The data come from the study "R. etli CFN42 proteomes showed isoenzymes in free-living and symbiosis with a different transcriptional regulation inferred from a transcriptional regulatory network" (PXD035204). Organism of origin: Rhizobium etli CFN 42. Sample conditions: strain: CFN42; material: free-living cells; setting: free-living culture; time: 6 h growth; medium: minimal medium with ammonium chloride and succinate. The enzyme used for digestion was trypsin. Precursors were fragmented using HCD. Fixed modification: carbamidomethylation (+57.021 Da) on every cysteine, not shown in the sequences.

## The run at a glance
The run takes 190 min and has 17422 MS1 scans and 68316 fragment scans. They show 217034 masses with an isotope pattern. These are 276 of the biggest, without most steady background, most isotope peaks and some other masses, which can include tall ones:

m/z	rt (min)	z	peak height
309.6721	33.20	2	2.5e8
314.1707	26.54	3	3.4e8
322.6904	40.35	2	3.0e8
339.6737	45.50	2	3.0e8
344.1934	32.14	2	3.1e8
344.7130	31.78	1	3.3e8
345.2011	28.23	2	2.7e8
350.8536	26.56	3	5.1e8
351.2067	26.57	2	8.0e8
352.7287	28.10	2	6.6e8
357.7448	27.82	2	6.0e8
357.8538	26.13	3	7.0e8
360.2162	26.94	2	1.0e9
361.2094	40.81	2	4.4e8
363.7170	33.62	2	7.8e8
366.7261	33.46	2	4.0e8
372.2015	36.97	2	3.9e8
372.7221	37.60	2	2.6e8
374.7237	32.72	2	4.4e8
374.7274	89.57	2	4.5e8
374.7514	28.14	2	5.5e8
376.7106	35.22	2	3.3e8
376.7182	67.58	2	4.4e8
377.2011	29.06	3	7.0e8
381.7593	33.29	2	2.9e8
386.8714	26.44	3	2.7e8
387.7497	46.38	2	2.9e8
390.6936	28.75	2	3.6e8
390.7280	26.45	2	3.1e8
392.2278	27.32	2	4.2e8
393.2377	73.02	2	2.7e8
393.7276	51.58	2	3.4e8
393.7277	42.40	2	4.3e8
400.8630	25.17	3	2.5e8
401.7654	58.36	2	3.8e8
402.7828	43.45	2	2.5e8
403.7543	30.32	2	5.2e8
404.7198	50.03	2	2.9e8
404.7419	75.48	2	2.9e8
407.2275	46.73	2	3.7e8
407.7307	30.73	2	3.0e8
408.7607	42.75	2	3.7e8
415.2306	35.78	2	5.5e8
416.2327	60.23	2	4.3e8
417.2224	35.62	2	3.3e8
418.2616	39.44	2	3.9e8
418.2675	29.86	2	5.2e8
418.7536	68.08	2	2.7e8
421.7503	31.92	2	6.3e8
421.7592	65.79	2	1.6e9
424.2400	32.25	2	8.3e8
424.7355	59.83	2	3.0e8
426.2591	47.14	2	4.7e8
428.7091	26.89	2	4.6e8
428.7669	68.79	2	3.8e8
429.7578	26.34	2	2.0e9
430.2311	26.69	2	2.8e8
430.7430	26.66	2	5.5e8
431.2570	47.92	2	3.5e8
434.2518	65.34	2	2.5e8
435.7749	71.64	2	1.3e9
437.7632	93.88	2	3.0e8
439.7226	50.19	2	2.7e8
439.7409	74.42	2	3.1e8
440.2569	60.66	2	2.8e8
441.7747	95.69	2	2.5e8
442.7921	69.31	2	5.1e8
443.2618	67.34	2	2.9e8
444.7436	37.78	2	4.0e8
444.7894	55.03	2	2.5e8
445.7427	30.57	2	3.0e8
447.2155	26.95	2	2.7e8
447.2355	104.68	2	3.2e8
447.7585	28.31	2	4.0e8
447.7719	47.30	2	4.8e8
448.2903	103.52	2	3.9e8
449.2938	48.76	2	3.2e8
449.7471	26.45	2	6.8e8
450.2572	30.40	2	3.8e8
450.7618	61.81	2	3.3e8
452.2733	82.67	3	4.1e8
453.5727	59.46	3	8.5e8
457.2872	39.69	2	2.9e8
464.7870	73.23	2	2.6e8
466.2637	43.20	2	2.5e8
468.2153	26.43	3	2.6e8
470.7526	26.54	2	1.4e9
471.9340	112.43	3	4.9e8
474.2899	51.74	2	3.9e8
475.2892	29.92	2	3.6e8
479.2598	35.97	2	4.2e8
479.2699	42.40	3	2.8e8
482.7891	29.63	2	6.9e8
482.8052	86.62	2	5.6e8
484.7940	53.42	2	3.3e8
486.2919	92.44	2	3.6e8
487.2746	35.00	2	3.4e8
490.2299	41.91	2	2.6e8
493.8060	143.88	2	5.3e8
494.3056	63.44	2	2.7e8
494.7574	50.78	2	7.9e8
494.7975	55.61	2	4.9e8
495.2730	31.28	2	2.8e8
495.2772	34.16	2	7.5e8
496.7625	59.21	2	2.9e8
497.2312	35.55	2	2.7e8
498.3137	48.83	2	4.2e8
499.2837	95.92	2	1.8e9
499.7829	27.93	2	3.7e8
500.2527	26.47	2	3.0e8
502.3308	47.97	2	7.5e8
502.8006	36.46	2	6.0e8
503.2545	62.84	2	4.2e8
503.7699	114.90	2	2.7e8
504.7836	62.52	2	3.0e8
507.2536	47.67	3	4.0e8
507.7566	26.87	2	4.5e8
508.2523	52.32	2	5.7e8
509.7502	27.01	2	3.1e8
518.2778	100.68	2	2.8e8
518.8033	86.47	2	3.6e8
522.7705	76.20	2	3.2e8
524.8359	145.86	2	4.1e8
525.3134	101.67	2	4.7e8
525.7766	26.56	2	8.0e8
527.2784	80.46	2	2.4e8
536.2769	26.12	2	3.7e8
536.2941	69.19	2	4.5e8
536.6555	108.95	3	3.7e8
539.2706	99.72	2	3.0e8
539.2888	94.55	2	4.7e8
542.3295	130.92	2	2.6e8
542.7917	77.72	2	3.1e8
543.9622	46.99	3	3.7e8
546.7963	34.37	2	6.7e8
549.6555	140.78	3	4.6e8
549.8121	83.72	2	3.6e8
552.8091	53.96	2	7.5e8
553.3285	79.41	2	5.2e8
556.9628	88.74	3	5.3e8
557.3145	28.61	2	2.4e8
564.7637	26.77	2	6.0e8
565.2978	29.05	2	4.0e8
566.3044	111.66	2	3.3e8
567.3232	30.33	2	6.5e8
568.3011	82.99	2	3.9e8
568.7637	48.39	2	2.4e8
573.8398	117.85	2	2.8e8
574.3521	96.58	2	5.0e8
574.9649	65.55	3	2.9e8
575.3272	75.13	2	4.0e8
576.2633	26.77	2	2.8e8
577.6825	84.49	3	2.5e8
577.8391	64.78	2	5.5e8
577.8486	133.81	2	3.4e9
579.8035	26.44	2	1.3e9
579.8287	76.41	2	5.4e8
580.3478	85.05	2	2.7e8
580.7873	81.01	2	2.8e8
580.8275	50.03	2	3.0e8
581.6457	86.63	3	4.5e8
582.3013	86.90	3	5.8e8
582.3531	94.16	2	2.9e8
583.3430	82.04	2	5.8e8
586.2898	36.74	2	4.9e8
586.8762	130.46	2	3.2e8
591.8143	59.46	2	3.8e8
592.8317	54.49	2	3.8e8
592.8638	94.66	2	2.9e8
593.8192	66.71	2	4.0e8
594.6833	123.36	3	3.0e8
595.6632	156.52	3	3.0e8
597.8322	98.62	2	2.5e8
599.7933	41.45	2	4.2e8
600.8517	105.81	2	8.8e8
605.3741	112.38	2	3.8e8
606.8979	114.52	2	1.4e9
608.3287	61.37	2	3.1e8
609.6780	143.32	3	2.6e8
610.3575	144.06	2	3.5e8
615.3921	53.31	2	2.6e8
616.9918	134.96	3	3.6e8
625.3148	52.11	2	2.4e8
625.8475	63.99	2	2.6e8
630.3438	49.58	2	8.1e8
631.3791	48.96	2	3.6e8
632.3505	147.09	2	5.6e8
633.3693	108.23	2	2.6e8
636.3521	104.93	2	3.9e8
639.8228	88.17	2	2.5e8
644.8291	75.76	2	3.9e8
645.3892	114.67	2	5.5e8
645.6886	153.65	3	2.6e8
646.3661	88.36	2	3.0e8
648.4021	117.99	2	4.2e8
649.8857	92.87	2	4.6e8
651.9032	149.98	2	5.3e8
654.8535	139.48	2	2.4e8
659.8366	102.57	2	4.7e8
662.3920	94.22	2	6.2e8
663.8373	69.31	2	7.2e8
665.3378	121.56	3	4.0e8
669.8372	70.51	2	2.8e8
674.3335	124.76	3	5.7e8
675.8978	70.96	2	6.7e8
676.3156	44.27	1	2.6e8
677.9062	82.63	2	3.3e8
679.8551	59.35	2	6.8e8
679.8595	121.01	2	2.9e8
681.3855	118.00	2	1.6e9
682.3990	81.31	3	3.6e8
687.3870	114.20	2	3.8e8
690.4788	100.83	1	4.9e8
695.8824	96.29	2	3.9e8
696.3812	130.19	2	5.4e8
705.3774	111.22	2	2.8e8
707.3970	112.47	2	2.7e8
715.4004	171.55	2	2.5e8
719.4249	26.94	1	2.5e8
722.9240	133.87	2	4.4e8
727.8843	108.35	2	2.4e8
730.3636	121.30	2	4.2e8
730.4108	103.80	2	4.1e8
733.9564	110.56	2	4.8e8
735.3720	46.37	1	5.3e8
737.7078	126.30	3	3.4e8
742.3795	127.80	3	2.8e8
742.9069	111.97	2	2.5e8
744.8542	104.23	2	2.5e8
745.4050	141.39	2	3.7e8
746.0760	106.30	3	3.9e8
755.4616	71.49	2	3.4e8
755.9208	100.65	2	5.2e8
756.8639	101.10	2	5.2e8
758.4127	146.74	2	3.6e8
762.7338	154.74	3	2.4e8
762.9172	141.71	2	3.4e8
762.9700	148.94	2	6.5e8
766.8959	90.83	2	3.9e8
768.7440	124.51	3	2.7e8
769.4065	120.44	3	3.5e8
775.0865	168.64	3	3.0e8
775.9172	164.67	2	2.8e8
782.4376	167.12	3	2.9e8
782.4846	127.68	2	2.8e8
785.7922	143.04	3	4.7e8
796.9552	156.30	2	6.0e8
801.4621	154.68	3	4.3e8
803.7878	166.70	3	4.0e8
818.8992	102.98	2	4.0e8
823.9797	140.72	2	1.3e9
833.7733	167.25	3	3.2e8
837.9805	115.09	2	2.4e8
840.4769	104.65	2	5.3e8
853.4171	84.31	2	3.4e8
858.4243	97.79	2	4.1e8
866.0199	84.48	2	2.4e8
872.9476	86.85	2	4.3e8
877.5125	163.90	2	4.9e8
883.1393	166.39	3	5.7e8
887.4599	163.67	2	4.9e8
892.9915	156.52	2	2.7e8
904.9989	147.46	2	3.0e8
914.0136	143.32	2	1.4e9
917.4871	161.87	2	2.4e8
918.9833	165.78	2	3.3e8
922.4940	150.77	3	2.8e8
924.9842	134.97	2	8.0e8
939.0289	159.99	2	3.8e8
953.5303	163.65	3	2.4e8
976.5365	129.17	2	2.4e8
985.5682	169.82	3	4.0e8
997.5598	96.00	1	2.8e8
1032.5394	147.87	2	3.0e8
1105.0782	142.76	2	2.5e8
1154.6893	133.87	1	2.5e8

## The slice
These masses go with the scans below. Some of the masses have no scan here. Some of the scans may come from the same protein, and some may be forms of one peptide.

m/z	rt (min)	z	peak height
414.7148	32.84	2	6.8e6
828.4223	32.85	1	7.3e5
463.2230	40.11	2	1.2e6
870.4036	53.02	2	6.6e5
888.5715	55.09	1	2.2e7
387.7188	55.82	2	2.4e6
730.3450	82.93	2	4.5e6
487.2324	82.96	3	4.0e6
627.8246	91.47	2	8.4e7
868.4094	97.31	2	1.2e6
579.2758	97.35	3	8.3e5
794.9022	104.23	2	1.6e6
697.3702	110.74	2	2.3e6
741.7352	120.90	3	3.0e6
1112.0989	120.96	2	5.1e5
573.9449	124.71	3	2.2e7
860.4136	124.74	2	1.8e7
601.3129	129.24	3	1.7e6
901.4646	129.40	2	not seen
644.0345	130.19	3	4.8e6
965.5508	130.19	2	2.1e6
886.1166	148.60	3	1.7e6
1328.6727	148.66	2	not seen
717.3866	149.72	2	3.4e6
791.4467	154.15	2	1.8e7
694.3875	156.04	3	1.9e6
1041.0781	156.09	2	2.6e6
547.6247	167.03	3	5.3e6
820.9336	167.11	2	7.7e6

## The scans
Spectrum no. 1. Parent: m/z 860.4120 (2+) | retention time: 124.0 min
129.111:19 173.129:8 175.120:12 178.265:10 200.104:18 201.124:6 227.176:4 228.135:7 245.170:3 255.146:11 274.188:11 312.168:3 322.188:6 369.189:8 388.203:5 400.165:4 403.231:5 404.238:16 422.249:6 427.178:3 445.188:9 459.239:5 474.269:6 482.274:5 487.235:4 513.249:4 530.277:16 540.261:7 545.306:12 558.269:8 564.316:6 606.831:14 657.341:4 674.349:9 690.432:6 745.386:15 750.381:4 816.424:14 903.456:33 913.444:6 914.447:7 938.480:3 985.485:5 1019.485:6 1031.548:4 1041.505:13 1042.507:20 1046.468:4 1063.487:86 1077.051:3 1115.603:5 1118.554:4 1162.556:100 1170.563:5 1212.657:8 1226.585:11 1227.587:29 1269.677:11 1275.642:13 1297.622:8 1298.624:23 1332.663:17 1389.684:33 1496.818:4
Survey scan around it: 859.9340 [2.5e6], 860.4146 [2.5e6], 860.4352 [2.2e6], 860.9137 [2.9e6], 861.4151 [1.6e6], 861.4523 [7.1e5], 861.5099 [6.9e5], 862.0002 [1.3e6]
Proposed peptides:
1. AAGMGGIVCSAAEAAEVR - 0.99
Source protein: Orotidine 5'-phosphate decarboxylase (pyrF, Q2KDF0)
Marked peaks:
ion	m/z
y_1	175.120
b_3	200.104
GGI internal	228.135
y_2	274.188
y_3	403.231
b_6-H2O	427.178
b_6	445.188
y_4	474.269
a_7	530.277
b_7-H2O	540.261
y_5	545.306
b_7	558.269
b_8	657.341
y_6	674.349
y_7	745.386
y_8	816.424
y_9	903.456
y_10	1063.487
y_11	1162.556
y_12	1275.642
y_13	1332.663
y_14	1389.684

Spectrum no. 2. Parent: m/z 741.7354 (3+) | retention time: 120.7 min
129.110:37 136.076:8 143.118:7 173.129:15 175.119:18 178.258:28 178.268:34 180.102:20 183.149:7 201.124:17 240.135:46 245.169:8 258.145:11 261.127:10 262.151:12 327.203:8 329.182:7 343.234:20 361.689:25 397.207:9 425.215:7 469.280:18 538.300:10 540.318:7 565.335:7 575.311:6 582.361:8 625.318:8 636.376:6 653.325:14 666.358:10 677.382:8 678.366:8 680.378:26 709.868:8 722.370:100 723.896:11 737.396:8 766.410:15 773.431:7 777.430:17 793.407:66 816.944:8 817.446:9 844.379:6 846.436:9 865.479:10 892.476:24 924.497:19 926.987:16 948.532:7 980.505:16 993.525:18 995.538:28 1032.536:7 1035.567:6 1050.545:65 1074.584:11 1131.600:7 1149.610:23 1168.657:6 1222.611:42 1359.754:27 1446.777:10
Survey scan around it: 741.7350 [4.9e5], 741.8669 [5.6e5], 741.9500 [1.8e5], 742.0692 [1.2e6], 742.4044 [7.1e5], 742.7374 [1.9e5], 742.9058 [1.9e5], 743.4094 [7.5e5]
Proposed peptides:
1. VTGLGYSVSPIVGTVAPAQNHR - 0.99
Source protein: P-type Zn(2+) transporter (RHE_CH03719, Q2K3W2)
Marked peaks:
ion	m/z
immonium Y	136.076
a_2	173.129
y_1	175.119
b_2	201.124
b_3-H2O	240.135
b_3	258.145
TGLG internal	329.182
y_6++	361.689
y_7++	397.207
y_11++	575.311
y_5	625.318
y_13++	680.378
y_6	722.370
y_14++	723.896
y_15++	773.431
y_7	793.407
y_16++	816.944
y_16++ M+1	817.446
b_9-H2O	846.436
y_8	892.476
y_18++	926.987
y_9	993.525
y_10-H2O	1032.536
y_10	1050.545
b_11	1074.584
y_11-H2O	1131.600
y_11	1149.610
y_13	1359.754
y_14	1446.777

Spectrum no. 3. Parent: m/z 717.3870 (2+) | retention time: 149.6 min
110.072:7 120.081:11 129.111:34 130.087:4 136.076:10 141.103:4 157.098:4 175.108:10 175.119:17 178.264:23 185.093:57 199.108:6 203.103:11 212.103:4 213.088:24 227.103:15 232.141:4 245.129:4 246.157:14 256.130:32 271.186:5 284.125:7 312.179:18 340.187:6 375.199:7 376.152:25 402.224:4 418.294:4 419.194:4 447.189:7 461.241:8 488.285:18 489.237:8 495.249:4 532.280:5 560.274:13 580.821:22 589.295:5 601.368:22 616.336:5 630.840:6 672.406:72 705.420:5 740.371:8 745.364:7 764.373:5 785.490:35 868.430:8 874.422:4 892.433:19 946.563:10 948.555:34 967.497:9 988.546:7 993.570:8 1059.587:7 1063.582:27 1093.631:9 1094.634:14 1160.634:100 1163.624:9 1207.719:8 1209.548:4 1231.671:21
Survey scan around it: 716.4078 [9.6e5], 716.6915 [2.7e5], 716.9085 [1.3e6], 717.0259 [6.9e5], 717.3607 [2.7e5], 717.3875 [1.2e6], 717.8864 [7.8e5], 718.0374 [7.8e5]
Proposed peptides:
1. TTAPDYIAILEAR - 0.99
Source protein: Indoleacetamide hydrolase (RHE_PE00322, Q2K0W3)
Marked peaks:
ion	m/z
immonium Y	136.076
a_2	175.108
y_1	175.119
b_2-H2O	185.093
b_2	203.103
PD internal	213.088
y_2	246.157
b_3-H2O	256.130
APD internal	284.125
y_3	375.199
PDY internal	376.152
APDY internal	447.189
y_4	488.285
PDYI internal	489.237
PDYIA internal	560.274
y_10++	580.821
y_5	601.368
y_11++	616.336
y_6	672.406
y_7	785.490
y_8	948.555
y_9	1063.582
y_10	1160.634
y_11	1231.671

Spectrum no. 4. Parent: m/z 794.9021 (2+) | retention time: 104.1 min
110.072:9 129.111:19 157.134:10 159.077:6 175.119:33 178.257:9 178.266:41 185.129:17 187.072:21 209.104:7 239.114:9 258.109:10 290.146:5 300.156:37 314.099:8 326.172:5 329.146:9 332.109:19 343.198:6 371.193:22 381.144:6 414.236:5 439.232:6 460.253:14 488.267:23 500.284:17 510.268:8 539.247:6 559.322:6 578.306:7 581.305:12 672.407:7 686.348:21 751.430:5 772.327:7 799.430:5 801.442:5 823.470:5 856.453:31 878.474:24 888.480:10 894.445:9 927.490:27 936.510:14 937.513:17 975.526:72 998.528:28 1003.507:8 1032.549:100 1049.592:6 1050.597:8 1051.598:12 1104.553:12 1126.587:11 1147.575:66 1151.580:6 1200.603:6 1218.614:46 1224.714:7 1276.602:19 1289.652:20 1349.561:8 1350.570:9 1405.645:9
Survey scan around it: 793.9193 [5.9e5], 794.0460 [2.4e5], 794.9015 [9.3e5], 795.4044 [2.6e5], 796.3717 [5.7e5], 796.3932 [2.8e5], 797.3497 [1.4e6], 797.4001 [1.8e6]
Proposed peptides:
1. GEIAADGPPSLAATYR - 0.99
Source protein: Probable beta-lactamase family protein (RHE_CH01013, Q2KBG2)
Marked peaks:
ion	m/z
IA-CO internal	157.134
a_2	159.077
y_1	175.119
IA internal	185.129
b_2	187.072
AAD internal	258.109
b_3	300.156
a_4	343.198
b_4	371.193
y_3	439.232
y_9++	488.267
y_4	510.268
b_6-H2O	539.247
y_5	581.305
y_8	878.474
y_9	975.526
y_10	1032.549
y_11	1147.575
y_12-H2O	1200.603
y_12	1218.614
y_13	1289.652
Probable co-eluting peptide: DTDMQAAGLGEPIDR/2 at m/z 794.87, with y_2 290.146, b_3 332.109, y_4 500.284, y_6 686.348, y_7 799.430, y_8 856.453, y_9 927.490, y_10 998.528, y_11 1126.587

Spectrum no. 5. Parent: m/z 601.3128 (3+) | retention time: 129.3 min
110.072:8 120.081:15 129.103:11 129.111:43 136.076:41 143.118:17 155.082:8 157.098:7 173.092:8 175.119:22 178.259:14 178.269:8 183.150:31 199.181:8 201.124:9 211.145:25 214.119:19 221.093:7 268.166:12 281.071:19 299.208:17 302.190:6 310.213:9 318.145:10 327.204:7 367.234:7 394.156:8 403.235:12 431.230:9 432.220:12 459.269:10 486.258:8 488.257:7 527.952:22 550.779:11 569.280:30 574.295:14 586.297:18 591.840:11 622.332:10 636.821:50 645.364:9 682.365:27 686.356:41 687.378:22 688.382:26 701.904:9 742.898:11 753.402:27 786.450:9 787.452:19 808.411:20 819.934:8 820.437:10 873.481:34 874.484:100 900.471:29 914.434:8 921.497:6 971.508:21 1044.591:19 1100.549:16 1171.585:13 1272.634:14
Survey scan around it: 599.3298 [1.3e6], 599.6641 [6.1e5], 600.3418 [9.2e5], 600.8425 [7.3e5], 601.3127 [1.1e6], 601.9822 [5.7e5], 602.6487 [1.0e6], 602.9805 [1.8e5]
Proposed peptides:
1. YGPLVTAEAFALHQER - 0.99
Source protein: Indoleacetamide hydrolase (RHE_PE00322, Q2K0W3)
Marked peaks:
ion	m/z
immonium H	110.072
immonium F	120.081
immonium Y	136.076
y_1	175.119
b_2	221.093
GPL internal	268.166
PLV internal	310.213
b_3	318.145
GPLV internal	367.234
a_4	403.235
b_4	431.230
y_3	432.220
y_8++	486.258
y_14+++	527.952
y_9++	550.779
y_4	569.280
y_10++	586.297
y_11++	636.821
y_5	682.365
y_12++	686.356
y_13++	742.898
y_6	753.402
y_15++	819.934
y_15++ M+1	820.437
y_7	900.471
y_8	971.508
y_9	1100.549
y_10	1171.585
y_11	1272.634

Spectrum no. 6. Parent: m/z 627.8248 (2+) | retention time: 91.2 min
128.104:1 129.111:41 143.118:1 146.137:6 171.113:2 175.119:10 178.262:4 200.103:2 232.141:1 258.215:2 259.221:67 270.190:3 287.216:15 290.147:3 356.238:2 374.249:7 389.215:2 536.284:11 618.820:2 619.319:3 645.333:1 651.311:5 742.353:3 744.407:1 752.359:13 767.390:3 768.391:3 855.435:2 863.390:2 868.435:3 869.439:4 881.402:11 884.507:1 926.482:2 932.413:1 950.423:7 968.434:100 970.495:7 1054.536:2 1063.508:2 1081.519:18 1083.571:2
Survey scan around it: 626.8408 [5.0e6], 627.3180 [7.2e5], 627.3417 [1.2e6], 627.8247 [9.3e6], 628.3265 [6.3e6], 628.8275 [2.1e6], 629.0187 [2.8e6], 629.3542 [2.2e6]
Proposed peptides:
1. AQQAIGAYFER as its M+1 isotope - 0.35
Source protein: Tryptophan 2-monooxygenase (RHE_PE00403, Q2K143), if the peptide is right
Marked peaks:
ion	m/z
y_1	175.119
b_2	200.103
y_6	742.353
y_7	855.435
y_8	926.482
y_9	1054.536

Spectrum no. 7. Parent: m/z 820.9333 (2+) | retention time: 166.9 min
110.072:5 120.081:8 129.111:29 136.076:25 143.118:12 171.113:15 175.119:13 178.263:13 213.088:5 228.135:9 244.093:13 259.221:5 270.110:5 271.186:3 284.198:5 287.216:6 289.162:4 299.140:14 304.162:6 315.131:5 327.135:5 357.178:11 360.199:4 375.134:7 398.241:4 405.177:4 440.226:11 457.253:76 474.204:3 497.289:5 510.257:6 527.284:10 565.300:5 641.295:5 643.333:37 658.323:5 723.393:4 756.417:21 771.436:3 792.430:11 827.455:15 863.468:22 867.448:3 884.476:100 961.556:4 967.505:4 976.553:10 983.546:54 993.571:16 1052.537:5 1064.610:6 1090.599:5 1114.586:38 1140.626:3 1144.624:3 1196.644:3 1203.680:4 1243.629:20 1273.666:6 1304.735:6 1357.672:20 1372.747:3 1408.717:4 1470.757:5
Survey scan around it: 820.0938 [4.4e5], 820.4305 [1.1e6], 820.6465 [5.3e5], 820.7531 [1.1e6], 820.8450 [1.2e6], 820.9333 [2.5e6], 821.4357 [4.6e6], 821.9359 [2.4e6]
Proposed peptides:
1. AVLNEMVGALWPANR - 0.99
Source protein: Orotidine 5'-phosphate decarboxylase (pyrF, Q2KDF0)
Marked peaks:
ion	m/z
a_2	143.118
b_2	171.113
y_1	175.119
LN internal	228.135
NE internal	244.093
b_3	284.198
y_2	289.162
LNE internal	357.178
y_3	360.199
NEM internal	375.134
b_4	398.241
y_4-NH3	440.226
y_4	457.253
NEMV internal	474.204
b_5-NH3	510.257
b_5	527.284
b_6-NH3	641.295
y_5	643.333
b_6	658.323
y_6	756.417
y_7	827.455
b_9-H2O	867.448
y_8	884.476
y_9	983.546
y_10	1114.586
y_11	1243.629
y_12	1357.672
y_13	1470.757

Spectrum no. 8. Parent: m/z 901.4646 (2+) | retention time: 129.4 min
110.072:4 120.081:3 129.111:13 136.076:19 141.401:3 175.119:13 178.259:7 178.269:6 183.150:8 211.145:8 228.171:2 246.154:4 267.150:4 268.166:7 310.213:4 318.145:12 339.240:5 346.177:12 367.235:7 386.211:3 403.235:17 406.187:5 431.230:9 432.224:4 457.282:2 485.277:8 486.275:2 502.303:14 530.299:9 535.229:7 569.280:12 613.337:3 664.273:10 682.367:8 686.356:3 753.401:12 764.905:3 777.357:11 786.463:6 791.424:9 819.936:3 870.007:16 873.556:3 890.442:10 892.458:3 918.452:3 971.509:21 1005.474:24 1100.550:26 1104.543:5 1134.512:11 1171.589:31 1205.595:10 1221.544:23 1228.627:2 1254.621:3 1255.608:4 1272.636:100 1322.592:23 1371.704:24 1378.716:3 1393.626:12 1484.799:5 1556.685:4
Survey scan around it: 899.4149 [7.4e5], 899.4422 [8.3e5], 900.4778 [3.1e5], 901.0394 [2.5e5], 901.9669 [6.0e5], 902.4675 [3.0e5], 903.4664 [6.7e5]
The same neutral mass as scan 5, at another charge and at about the same time. The peaks in common include that scan's y_5, y_6, y_8, y_9, y_10, y_11, y_12++ and y_15++.
Proposed peptides:
1. YGPLVTAEAFALHQER - 0.99
Source protein: Indoleacetamide hydrolase (RHE_PE00322, Q2K0W3)
Marked peaks:
ion	m/z
immonium H	110.072
immonium F	120.081
immonium Y	136.076
y_1	175.119
PL-CO internal	183.150
PL internal	211.145
GPL internal	268.166
PLV internal	310.213
b_3	318.145
GPLV internal	367.235
a_4	403.235
b_4	431.230
y_3	432.224
a_5	502.303
b_5	530.299
y_4	569.280
b_6-H2O	613.337
y_5	682.367
y_12++	686.356
y_6	753.401
y_14++	791.424
y_15++	819.936
parent-H2O++	892.458
y_8	971.509
y_9	1100.550
y_10	1171.589
y_11-H2O	1254.621
y_11-NH3	1255.608
y_11	1272.636
y_12	1371.704
y_13	1484.799

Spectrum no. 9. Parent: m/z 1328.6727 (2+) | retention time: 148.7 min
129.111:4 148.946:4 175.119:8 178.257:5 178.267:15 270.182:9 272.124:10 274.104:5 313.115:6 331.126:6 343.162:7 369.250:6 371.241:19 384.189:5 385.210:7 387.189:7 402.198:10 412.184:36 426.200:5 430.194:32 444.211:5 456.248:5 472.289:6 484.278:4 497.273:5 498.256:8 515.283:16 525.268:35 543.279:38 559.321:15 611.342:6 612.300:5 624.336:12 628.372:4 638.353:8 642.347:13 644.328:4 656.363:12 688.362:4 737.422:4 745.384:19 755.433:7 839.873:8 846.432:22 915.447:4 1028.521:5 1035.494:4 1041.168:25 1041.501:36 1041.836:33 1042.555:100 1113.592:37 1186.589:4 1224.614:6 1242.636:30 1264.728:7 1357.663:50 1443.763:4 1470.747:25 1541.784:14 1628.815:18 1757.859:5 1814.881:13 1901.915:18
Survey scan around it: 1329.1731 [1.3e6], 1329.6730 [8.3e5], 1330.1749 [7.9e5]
Proposed peptides:
1. ISADGVIVSGESAIDEAPVTGESTPVR - 0.99
Source protein: P-type Zn(2+) transporter (RHE_CH03719, Q2K3W2)
Marked peaks:
ion	m/z
y_1	175.119
GVI internal	270.182
DGV internal	272.124
SAD internal	274.104
SADG internal	331.126
ADGV internal	343.162
GVIV internal	369.250
y_3	371.241
DGVI internal	385.210
b_4	387.189
b_5-H2O	426.200
b_5	444.211
y_4	472.289
a_6	515.283
b_6-H2O	525.268
b_6	543.279
y_5	559.321
a_7	628.372
b_7-H2O	638.353
b_7	656.363
y_6	688.362
b_8-H2O	737.422
y_7	745.384
b_8	755.433
y_8	846.432
b_11	1028.521
y_10	1042.555
y_11	1113.592
b_13	1186.589
y_12-H2O	1224.614
y_12	1242.636
y_13	1357.663
y_14	1470.747
y_15	1541.784
y_16	1628.815
y_17	1757.859
y_18	1814.881
y_19	1901.915

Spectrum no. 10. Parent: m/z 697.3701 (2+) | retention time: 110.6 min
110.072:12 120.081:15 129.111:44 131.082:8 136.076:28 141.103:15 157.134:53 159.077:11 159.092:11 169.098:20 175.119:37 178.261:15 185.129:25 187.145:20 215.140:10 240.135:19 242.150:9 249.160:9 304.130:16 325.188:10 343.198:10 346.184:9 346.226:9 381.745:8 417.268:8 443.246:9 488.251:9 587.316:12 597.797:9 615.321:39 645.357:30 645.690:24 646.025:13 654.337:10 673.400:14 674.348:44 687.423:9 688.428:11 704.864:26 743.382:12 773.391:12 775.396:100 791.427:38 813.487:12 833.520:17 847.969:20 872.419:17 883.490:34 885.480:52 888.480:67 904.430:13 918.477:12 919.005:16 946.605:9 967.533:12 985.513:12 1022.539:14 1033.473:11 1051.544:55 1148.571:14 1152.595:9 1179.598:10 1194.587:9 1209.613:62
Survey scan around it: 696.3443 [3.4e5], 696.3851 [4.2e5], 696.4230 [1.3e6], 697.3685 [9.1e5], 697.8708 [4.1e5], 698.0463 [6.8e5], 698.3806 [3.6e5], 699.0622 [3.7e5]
Proposed peptides:
1. AIGTYITGAELER - 0.99
Source protein: Tryptophan 2-monooxygenase (RHE_PE00403, Q2K143)
Marked peaks:
ion	m/z
immonium Y	136.076
a_2	157.134
y_1	175.119
b_2	185.129
b_3	242.150
b_4-H2O	325.188
b_4	343.198
b_5-H2O	488.251
y_6	674.348
y_7	775.396
y_8	888.480
y_9	1051.544
y_10	1152.595
y_11	1209.613

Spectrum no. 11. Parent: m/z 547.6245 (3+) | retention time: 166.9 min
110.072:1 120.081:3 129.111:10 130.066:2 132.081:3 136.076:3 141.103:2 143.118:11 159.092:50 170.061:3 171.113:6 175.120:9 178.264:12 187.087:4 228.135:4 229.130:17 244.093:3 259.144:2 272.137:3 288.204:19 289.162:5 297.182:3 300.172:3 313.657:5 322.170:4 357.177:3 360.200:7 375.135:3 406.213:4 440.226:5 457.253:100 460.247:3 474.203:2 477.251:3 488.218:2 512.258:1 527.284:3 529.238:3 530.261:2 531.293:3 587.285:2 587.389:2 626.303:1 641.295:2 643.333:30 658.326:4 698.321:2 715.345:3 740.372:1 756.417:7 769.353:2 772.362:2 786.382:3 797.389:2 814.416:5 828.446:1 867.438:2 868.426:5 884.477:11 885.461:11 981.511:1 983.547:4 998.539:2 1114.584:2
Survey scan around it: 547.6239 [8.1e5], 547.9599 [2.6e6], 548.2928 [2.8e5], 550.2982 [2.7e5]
Same neutral mass as scan 7, at another charge and at about the same time. Shared peaks include that scan's y_2, y_3, y_4, y_5, y_6, y_8, y_9 and y_10.
Proposed peptides:
1. AVLNEMVGALWPANR - 0.99
Source protein: Orotidine 5'-phosphate decarboxylase (pyrF, Q2KDF0)
Marked peaks:
ion	m/z
a_2	143.118
immonium W	159.092
b_2	171.113
y_1	175.120
LN internal	228.135
y_4++	229.130
NE internal	244.093
y_2-NH3	272.137
y_2	289.162
LW internal	300.172
y_5-NH3++	313.657
y_5++	322.170
LNE internal	357.177
y_3	360.200
NEM internal	375.135
y_4-NH3	440.226
y_4	457.253
NEMV internal	474.203
LNEM internal	488.218
b_5	527.284
y_5-NH3	626.303
b_6-NH3	641.295
y_5	643.333
b_6	658.326
b_7-NH3	740.372
y_6	756.417
b_8-NH3	797.389
b_8	814.416
b_9-H2O	867.438
b_9-NH3	868.426
y_8	884.477
b_10-NH3	981.511
y_9	983.547
b_10	998.539
y_10	1114.584

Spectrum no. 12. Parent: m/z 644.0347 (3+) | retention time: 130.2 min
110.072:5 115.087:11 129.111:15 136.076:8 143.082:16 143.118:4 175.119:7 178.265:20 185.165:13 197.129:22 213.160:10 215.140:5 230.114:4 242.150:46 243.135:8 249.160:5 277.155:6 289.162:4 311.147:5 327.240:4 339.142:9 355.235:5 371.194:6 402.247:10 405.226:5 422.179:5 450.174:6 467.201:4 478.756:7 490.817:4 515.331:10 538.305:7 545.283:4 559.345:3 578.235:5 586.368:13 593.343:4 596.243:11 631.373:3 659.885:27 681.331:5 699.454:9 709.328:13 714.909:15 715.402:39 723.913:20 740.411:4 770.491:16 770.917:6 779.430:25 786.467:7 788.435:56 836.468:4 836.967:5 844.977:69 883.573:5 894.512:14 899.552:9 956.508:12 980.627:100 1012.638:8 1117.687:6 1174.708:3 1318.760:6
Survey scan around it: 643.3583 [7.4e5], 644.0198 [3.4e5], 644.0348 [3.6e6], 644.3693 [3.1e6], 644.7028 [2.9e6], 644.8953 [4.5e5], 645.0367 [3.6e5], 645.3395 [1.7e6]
Proposed peptides:
1. AAVLEQGSGHPLALAILNR - 0.99
Source protein: P-type Zn(2+) transporter (RHE_CH03719, Q2K3W2)
Marked peaks:
ion	m/z
immonium H	110.072
a_2	115.087
b_2	143.082
y_1	175.119
VL-CO internal	185.165
VL internal	213.160
LE-CO internal	215.140
b_3	242.150
LE internal	243.135
y_2	289.162
a_4	327.240
GSGH internal	339.142
b_4	355.235
LEQ internal	371.194
y_3	402.247
GHPL internal	405.226
y_9++	490.817
y_4	515.331
y_10++	559.345
y_5	586.368
y_12++	631.373
y_13++	659.885
y_6	699.454
y_14-H2O++	714.909
y_14-NH3++	715.402
y_14++	723.913
y_7	770.491
y_15-H2O++	779.430
y_15++	788.435
y_16-NH3++	836.468
y_16-NH3++ M+1	836.967
y_16++	844.977
y_8	883.573
y_17++	894.512
y_9	980.627
y_10	1117.687
y_11	1174.708
y_13	1318.760

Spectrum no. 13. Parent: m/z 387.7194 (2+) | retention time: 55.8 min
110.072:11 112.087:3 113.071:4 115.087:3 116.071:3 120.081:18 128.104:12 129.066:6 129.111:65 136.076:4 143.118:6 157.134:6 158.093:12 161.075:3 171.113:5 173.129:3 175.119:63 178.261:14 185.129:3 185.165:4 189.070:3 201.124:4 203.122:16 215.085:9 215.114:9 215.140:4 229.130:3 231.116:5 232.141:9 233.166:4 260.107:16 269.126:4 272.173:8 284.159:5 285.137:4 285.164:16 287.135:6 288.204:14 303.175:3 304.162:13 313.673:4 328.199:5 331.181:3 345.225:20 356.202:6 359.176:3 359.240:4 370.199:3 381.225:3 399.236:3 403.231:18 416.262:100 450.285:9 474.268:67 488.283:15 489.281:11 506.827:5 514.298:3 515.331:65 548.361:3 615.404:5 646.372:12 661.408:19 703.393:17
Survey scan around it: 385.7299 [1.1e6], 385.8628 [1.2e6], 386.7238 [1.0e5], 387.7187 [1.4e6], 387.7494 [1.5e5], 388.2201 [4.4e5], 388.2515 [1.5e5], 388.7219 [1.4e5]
Proposed peptides:
1. AGMVAIGR - 0.99
Source protein: Indoleacetamide hydrolase (RHE_PE00322, Q2K0W3)
Marked peaks:
ion	m/z
immonium R-NH3	112.087
b_2	129.066
VA-CO internal	143.118
AI-CO internal	157.134
y_1-NH3	158.093
GM-CO internal	161.075
VA internal	171.113
y_1	175.119
AI internal	185.129
GM internal	189.070
MV-CO internal	203.122
y_2-NH3	215.114
MV internal	231.116
y_2	232.141
b_3	260.107
y_3-NH3	328.199
a_4	331.181
y_3	345.225
b_4	359.176
y_4-NH3	399.236
y_4	416.262
y_5	515.331
y_6	646.372
y_7	703.393

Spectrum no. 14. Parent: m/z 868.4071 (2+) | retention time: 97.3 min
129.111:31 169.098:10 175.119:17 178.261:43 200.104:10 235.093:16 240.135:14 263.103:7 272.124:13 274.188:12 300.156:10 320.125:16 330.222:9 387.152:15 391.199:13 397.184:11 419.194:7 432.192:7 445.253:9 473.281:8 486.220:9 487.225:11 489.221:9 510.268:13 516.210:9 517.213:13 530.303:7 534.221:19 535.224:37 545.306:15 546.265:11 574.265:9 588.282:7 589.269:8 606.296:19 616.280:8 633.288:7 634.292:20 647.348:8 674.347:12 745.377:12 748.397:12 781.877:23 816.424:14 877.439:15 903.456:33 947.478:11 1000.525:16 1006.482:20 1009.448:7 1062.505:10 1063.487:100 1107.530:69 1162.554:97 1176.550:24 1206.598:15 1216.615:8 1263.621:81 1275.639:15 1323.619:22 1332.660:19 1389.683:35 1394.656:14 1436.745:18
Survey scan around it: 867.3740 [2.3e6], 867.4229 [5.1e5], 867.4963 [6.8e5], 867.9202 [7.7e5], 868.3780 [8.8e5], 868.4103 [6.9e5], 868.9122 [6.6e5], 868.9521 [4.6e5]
Relative to scan 1, this peptide measures about 15.99 Da heavier. The peaks in common include that scan's y_6, y_8, y_9, y_10, y_11, y_12, y_13 and y_14. Shifted by that mass: scan 1's b_7 to 574.265.
Proposed peptides:
1. AAGM(ox)GGIVCSAAEAAEVR - 0.99
Source protein: Orotidine 5'-phosphate decarboxylase (pyrF, Q2KDF0)
Marked peaks:
ion	m/z
y_1	175.119
b_3	200.104
AAE internal	272.124
y_2	274.188
AEV internal	300.156
b_6-CH4SO	397.184
b_7-CH4SO	510.268
y_5	545.306
b_7	574.265
y_6	674.347
y_8	816.424
y_9	903.456
y_10	1063.487
y_11	1162.554
y_12	1275.639
y_13	1332.660
y_14	1389.683

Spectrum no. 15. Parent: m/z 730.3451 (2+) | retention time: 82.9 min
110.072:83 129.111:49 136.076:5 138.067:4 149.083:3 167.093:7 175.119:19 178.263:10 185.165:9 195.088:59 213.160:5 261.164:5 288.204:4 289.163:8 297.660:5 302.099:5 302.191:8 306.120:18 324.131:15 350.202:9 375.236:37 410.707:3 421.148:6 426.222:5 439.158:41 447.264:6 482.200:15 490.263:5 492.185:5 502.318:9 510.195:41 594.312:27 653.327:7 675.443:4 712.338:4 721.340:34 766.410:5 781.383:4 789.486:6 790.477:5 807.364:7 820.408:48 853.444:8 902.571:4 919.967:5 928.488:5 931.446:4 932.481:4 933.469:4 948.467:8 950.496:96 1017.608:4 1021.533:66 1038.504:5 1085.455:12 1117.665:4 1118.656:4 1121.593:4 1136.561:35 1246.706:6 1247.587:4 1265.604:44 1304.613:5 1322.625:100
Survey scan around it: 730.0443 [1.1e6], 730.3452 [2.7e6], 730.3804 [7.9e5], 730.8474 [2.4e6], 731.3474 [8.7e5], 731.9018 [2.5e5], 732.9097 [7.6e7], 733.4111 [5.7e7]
Proposed peptides:
1. HGEDAPSLYDSLR - 0.99
Source protein: Aminomethyltransferase protein (Glycine cleavage) (RHE_CH01404, Q2KAC9)
Marked peaks:
ion	m/z
immonium H	110.072
immonium Y	136.076
a_2	167.093
y_1	175.119
b_2	195.088
y_2	288.204
GED internal	302.099
b_3-H2O	306.120
b_3	324.131
y_3	375.236
b_4-H2O	421.148
b_4	439.158
a_5	482.200
y_4	490.263
b_5-H2O	492.185
b_5	510.195
y_5	653.327
parent-H2O++	721.340
y_6	766.410
b_8	807.364
y_7	853.444
y_8-H2O	932.481
y_8-NH3	933.469
y_8	950.496
y_9	1021.533
b_10	1085.455
y_10	1136.561
y_11-H2O	1247.587
y_11	1265.604
y_12-H2O	1304.613
y_12	1322.625

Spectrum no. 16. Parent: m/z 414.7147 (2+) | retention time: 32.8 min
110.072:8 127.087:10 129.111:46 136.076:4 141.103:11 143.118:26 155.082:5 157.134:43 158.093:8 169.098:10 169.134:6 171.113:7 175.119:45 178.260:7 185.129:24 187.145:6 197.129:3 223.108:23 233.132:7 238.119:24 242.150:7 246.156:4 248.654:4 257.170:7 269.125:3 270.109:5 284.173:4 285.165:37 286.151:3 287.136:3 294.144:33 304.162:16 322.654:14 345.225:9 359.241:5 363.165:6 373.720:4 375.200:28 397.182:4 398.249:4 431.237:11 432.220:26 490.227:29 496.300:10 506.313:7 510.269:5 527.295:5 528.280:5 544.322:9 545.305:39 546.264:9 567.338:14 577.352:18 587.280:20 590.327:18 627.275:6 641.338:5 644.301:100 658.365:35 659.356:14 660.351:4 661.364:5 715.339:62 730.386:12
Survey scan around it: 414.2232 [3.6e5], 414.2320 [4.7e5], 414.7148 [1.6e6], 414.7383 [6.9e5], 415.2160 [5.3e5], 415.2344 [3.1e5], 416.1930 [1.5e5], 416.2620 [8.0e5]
Proposed peptides:
1. LAGPDAER - 0.99
Source protein: Indoleacetamide hydrolase (RHE_PE00322, Q2K0W3)
Marked peaks:
ion	m/z
GP-CO internal	127.087
GP internal	155.082
a_2	157.134
y_1-NH3	158.093
y_1	175.119
b_2	185.129
b_3	242.150
GPD internal	270.109
y_2-H2O	286.151
y_2-NH3	287.136
y_5++	294.144
y_2	304.162
y_6++	322.654
y_3	375.200
y_4	490.227
y_5	587.280
y_6-NH3	627.275
y_6	644.301
y_7	715.339

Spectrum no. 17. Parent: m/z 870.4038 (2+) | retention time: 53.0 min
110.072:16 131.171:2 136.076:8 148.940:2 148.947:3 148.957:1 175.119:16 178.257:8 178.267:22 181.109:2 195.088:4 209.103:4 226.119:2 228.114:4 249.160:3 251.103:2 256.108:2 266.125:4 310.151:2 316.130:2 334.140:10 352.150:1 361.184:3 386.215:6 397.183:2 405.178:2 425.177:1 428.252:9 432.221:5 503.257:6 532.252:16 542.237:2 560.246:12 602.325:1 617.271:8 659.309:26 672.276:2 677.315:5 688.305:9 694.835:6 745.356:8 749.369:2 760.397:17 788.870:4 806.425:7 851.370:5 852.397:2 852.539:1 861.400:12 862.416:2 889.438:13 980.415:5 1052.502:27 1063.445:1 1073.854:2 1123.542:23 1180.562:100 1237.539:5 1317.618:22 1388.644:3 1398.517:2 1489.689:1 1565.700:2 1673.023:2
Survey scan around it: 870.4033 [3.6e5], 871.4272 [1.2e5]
Proposed peptides:
1. YSTAHGAYETGVAAADR - 0.99
Source protein: Tryptophan 2-monooxygenase (RHE_PE00403, Q2K143)
Marked peaks:
ion	m/z
immonium H	110.072
immonium Y	136.076
y_1	175.119
AH-CO internal	181.109
HG internal	195.088
AH internal	209.103
b_2	251.103
AHG internal	266.125
TAH internal	310.151
b_3-H2O	334.140
b_3	352.150
y_3	361.184
STAH internal	397.183
b_4-H2O	405.178
y_4	432.221
y_5	503.257
a_5	532.252
b_5-H2O	542.237
b_5	560.246
y_6	602.325
b_6	617.271
y_13++	659.309
b_7	688.305
y_14++	694.835
y_15++	745.356
y_8	760.397
y_16++	788.870
b_8	851.370
parent-H2O++	861.400
y_9	889.438
b_9	980.415
y_10	1052.502
b_10-H2O	1063.445
y_11	1123.542
y_12	1180.562
b_12	1237.539
y_13	1317.618
y_14	1388.644
y_15	1489.689
b_16	1565.700

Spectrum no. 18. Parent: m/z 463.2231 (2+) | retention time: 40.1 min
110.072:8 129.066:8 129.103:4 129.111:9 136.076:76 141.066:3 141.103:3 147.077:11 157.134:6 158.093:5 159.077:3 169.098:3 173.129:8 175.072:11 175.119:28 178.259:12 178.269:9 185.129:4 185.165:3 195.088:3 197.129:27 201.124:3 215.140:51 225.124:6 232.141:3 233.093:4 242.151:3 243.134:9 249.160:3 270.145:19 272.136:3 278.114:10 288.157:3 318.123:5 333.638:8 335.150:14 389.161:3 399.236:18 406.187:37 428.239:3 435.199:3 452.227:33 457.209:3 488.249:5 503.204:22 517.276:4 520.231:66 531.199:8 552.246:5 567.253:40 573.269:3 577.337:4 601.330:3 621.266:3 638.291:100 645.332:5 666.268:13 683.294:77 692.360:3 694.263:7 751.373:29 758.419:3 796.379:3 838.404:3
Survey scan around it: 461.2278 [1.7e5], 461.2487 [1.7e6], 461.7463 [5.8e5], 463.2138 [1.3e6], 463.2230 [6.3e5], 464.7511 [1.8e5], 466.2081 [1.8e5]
Proposed peptides:
1. SSIADYNR - 0.99
Source protein: Tryptophan 2-monooxygenase (RHE_PE00403, Q2K143)
Marked peaks:
ion	m/z
immonium Y	136.076
a_2	147.077
IA-CO internal	157.134
y_1-NH3	158.093
SI-CO internal	173.129
b_2	175.072
y_1	175.119
IA internal	185.129
SI internal	201.124
b_3-H2O	270.145
y_2-NH3	272.136
YN internal	278.114
b_3	288.157
y_3-NH3	435.199
y_3	452.227
y_4	567.253
y_5-NH3	621.266
y_5	638.291
y_6	751.373
y_7	838.404
Probable co-eluting peptide: ELYNACR/2 at m/z 463.21, with b_2 243.134, y_2 335.150, y_3 406.187, y_4 520.231, y_5 683.294, y_6 796.379

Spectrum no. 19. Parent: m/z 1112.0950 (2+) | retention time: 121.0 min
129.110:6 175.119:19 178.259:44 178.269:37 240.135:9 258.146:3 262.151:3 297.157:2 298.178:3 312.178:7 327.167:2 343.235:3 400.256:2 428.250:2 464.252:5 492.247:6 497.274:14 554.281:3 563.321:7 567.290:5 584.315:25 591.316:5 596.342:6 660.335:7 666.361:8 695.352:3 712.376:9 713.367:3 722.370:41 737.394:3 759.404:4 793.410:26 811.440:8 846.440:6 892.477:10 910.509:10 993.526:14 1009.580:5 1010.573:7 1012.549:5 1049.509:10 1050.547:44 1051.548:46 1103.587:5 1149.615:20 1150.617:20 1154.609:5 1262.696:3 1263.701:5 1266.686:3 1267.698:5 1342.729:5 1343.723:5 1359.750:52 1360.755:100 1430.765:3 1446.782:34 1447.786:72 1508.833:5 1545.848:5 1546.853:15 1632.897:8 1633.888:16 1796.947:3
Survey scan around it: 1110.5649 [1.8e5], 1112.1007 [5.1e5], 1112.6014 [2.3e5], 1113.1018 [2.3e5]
The same neutral mass as scan 2, at another charge and at about the same time. Shared peaks include that scan's y_6, y_7, y_8, y_9, y_10, y_11, y_13 and y_14.
Proposed peptides:
1. VTGLGYSVSPIVGTVAPAQNHR - 0.99
Source protein: P-type Zn(2+) transporter (RHE_CH03719, Q2K3W2)
Marked peaks:
ion	m/z
y_1	175.119
b_3-H2O	240.135
b_3	258.146
PAQ internal	297.157
SPI internal	298.178
y_2	312.178
a_5	400.256
b_5	428.250
y_4	554.281
a_6	563.321
b_6	591.316
b_7-H2O	660.335
y_6	722.370
b_8-H2O	759.404
y_7	793.410
b_9-H2O	846.440
y_8	892.477
y_9	993.526
y_10	1050.547
y_10 M+1	1051.548
parent-NH3++	1103.587
y_11	1149.615
y_11 M+1	1150.617
y_12	1262.696
y_13-NH3	1342.729
y_13-NH3 M+1	1343.723
y_13	1359.750
y_14	1446.782
y_15	1545.848
y_16	1632.897
y_16 M+1	1633.888

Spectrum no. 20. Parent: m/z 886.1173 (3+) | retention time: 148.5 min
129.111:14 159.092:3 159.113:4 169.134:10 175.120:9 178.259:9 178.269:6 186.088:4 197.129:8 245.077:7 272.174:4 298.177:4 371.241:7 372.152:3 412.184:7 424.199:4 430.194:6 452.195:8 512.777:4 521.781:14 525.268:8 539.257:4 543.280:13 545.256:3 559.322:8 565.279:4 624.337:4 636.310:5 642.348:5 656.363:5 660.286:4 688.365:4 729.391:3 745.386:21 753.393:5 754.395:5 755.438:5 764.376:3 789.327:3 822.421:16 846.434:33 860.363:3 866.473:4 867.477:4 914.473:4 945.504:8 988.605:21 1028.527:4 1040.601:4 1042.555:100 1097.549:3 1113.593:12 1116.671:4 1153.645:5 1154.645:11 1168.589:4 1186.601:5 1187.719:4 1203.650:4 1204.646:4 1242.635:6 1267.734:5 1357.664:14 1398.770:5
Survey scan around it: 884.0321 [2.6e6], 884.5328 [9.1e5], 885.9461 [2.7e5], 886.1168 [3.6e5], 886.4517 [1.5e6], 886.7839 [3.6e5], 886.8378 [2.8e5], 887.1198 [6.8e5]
Same neutral mass as scan 9, in a different charge state and at about the same time. The peaks in common include scan 9's y_5, y_6, y_7, y_8, y_10, y_11, y_12 and y_13.
Proposed peptides:
1. ISADGVIVSGESAIDEAPVTGESTPVR - 0.99
Source protein: P-type Zn(2+) transporter (RHE_CH03719, Q2K3W2)
Marked peaks:
ion	m/z
PV-CO internal	169.134
y_1	175.120
PV internal	197.129
DE internal	245.077
PVT internal	298.177
y_3	371.241
y_10-H2O++	512.777
y_10++	521.781
b_6-H2O	525.268
b_6	543.280
y_5	559.322
b_7	656.363
y_6	688.365
y_7	745.386
b_8	755.438
y_8	846.434
y_9	945.504
b_11	1028.527
y_10	1042.555
b_12-H2O	1097.549
y_11	1113.593
b_13-H2O	1168.589
b_13	1186.601
y_12	1242.635
y_13	1357.664

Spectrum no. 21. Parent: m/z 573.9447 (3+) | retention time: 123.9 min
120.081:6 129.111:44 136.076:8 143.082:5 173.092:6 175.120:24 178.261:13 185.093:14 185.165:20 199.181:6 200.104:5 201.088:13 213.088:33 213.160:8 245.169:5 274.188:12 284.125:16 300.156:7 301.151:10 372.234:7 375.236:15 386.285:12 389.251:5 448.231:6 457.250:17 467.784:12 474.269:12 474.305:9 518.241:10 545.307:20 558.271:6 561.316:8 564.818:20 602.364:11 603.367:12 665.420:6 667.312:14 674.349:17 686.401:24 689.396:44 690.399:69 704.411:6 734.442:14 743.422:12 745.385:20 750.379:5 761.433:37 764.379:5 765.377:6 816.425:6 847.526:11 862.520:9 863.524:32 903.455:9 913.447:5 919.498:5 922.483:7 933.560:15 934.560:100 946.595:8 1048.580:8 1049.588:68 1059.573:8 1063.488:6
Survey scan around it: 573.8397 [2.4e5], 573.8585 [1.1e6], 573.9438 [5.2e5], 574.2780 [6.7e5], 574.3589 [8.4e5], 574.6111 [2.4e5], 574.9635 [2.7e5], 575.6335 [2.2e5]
The same neutral mass as scan 1, at another charge and at about the same time. The peaks in common include that scan's y_2, y_4, y_5, y_6, y_7, y_8, y_9 and y_10.
Proposed peptides:
1. AAGMGGIVCSAAEAAEVR - 0.99
Source protein: Orotidine 5'-phosphate decarboxylase (pyrF, Q2KDF0)
Marked peaks:
ion	m/z
b_2	143.082
y_1	175.120
b_3	200.104
y_2	274.188
y_4	474.269
y_5	545.307
b_7	558.271
y_6	674.349
y_7	745.385
y_8	816.425
y_9	903.455
y_10	1063.488

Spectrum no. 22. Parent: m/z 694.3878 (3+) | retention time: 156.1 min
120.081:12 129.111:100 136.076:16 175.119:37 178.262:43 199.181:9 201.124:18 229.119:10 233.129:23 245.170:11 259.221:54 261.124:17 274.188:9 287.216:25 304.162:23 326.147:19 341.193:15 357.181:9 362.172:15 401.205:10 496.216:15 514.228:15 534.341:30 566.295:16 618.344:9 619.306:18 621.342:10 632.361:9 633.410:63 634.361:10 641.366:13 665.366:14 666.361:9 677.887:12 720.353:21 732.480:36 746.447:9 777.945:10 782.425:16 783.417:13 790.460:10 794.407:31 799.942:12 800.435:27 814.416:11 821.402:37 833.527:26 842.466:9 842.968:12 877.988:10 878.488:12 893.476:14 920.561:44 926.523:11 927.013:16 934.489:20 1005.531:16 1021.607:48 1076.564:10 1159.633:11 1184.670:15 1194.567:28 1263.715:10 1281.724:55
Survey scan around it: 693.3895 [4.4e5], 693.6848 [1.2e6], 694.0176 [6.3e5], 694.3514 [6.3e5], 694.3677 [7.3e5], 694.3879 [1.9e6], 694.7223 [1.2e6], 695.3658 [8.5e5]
Proposed peptides:
1. EVPAESLAVGAIIMVRPGDR as its M+1 isotope - 0.85
Source protein: P-type Zn(2+) transporter (RHE_CH03719, Q2K3W2)
Marked peaks:
ion	m/z
y_1	175.119
a_2	201.124
b_2	229.119
y_6-H2O++	341.193
y_13++	677.887
y_15++	777.945
y_16++	842.466
y_16++ M+1	842.968
y_17++	877.988
y_17++ M+1	878.488
y_11	1184.670

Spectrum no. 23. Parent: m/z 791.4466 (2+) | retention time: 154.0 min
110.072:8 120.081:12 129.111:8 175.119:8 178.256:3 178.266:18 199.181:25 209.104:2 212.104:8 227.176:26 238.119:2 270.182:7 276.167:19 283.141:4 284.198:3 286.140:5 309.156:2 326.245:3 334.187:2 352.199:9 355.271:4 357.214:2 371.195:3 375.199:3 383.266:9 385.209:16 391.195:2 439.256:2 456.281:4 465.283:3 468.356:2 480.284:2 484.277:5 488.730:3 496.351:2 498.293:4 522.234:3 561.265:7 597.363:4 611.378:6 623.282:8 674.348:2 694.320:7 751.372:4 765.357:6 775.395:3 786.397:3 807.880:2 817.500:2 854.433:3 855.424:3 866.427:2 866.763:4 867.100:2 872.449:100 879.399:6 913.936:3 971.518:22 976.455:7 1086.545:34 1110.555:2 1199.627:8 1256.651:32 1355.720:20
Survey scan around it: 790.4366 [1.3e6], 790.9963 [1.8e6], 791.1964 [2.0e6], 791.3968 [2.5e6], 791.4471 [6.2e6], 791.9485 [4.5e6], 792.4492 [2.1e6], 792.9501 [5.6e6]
Proposed peptides:
1. LIVGLDVPTIGEAER - 0.99
Source protein: Orotidine 5'-phosphate decarboxylase (pyrF, Q2KDF0)
Marked peaks:
ion	m/z
y_1	175.119
a_2	199.181
b_2	227.176
IVG internal	270.182
GLD internal	286.140
b_3	326.245
a_4	355.271
IGEA internal	371.195
y_3	375.199
b_4	383.266
VGLD internal	385.209
a_5	468.356
b_5	496.351
y_5	561.265
b_6	611.378
y_6	674.348
y_7	775.395
y_8-H2O	854.433
y_8-NH3	855.424
y_8	872.449
y_9	971.518
y_10	1086.545
y_11	1199.627
y_12	1256.651
y_13	1355.720

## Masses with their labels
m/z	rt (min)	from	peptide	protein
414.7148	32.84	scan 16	LAGPDAER	Indoleacetamide hydrolase (Q2K0W3)
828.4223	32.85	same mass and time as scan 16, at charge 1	LAGPDAER	Indoleacetamide hydrolase (Q2K0W3)
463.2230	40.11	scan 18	SSIADYNR	Tryptophan 2-monooxygenase (Q2K143)
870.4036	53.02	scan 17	YSTAHGAYETGVAAADR	Tryptophan 2-monooxygenase (Q2K143)
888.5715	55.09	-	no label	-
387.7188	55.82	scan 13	AGMVAIGR	Indoleacetamide hydrolase (Q2K0W3)
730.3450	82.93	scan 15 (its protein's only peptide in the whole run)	HGEDAPSLYDSLR	Aminomethyltransferase protein (Glycine cleavage) (Q2KAC9) (rests on one peptide)
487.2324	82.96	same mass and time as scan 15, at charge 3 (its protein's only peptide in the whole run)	HGEDAPSLYDSLR	Aminomethyltransferase protein (Glycine cleavage) (Q2KAC9) (rests on one peptide)
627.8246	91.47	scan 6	AQQAIGAYFER as its M+1 isotope (only a guess)	Tryptophan 2-monooxygenase (Q2K143), if the peptide is right
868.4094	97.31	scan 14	AAGM(ox)GGIVCSAAEAAEVR	pyrF
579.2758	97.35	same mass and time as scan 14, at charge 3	AAGM(ox)GGIVCSAAEAAEVR	pyrF
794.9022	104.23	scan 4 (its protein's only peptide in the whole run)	GEIAADGPPSLAATYR	Probable beta-lactamase family protein (Q2KBG2) (rests on one peptide)
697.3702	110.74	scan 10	AIGTYITGAELER	Tryptophan 2-monooxygenase (Q2K143)
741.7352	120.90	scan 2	VTGLGYSVSPIVGTVAPAQNHR	P-type Zn(2+) transporter (Q2K3W2)
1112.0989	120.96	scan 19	VTGLGYSVSPIVGTVAPAQNHR	P-type Zn(2+) transporter (Q2K3W2)
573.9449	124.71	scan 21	AAGMGGIVCSAAEAAEVR	pyrF
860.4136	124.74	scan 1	AAGMGGIVCSAAEAAEVR	pyrF
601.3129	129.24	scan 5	YGPLVTAEAFALHQER	Indoleacetamide hydrolase (Q2K0W3)
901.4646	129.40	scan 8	YGPLVTAEAFALHQER	Indoleacetamide hydrolase (Q2K0W3)
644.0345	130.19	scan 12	AAVLEQGSGHPLALAILNR	P-type Zn(2+) transporter (Q2K3W2)
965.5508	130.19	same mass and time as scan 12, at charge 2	AAVLEQGSGHPLALAILNR	P-type Zn(2+) transporter (Q2K3W2)
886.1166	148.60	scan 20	ISADGVIVSGESAIDEAPVTGESTPVR	P-type Zn(2+) transporter (Q2K3W2)
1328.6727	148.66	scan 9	ISADGVIVSGESAIDEAPVTGESTPVR	P-type Zn(2+) transporter (Q2K3W2)
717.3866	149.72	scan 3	TTAPDYIAILEAR	Indoleacetamide hydrolase (Q2K0W3)
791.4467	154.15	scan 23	LIVGLDVPTIGEAER	pyrF
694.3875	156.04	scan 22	EVPAESLAVGAIIMVRPGDR as its M+1 isotope	P-type Zn(2+) transporter (Q2K3W2)
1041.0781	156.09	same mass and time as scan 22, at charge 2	EVPAESLAVGAIIMVRPGDR as its M+1 isotope	P-type Zn(2+) transporter (Q2K3W2)
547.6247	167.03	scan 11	AVLNEMVGALWPANR	pyrF
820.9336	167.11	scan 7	AVLNEMVGALWPANR	pyrF

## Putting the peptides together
- Scans 1, 7, 11, 14, 21 and 23: 3 peptides of Orotidine 5'-phosphate decarboxylase (pyrF, Q2KDF0). These scans cover residues 7-21, 145-162 and 221-235 of its 235 residues.
- Scans 2, 9, 12, 19, 20 and 22: 4 peptides of P-type Zn(2+) transporter (RHE_CH03719, Q2K3W2). These scans cover residues 62-83, 258-304 and 474-492 of its 748 residues.
- Scans 3, 5, 8, 13 and 16: 4 peptides of Indoleacetamide hydrolase (RHE_PE00322, Q2K0W3). These scans cover residues 116-123, 303-326 and 341-353 of its 456 residues.
- Scans 10, 17 and 18: 3 peptides of Tryptophan 2-monooxygenase (RHE_PE00403, Q2K143). These scans cover residues 150-170 and 397-413 of its 422 residues. Scan 6 may belong here too.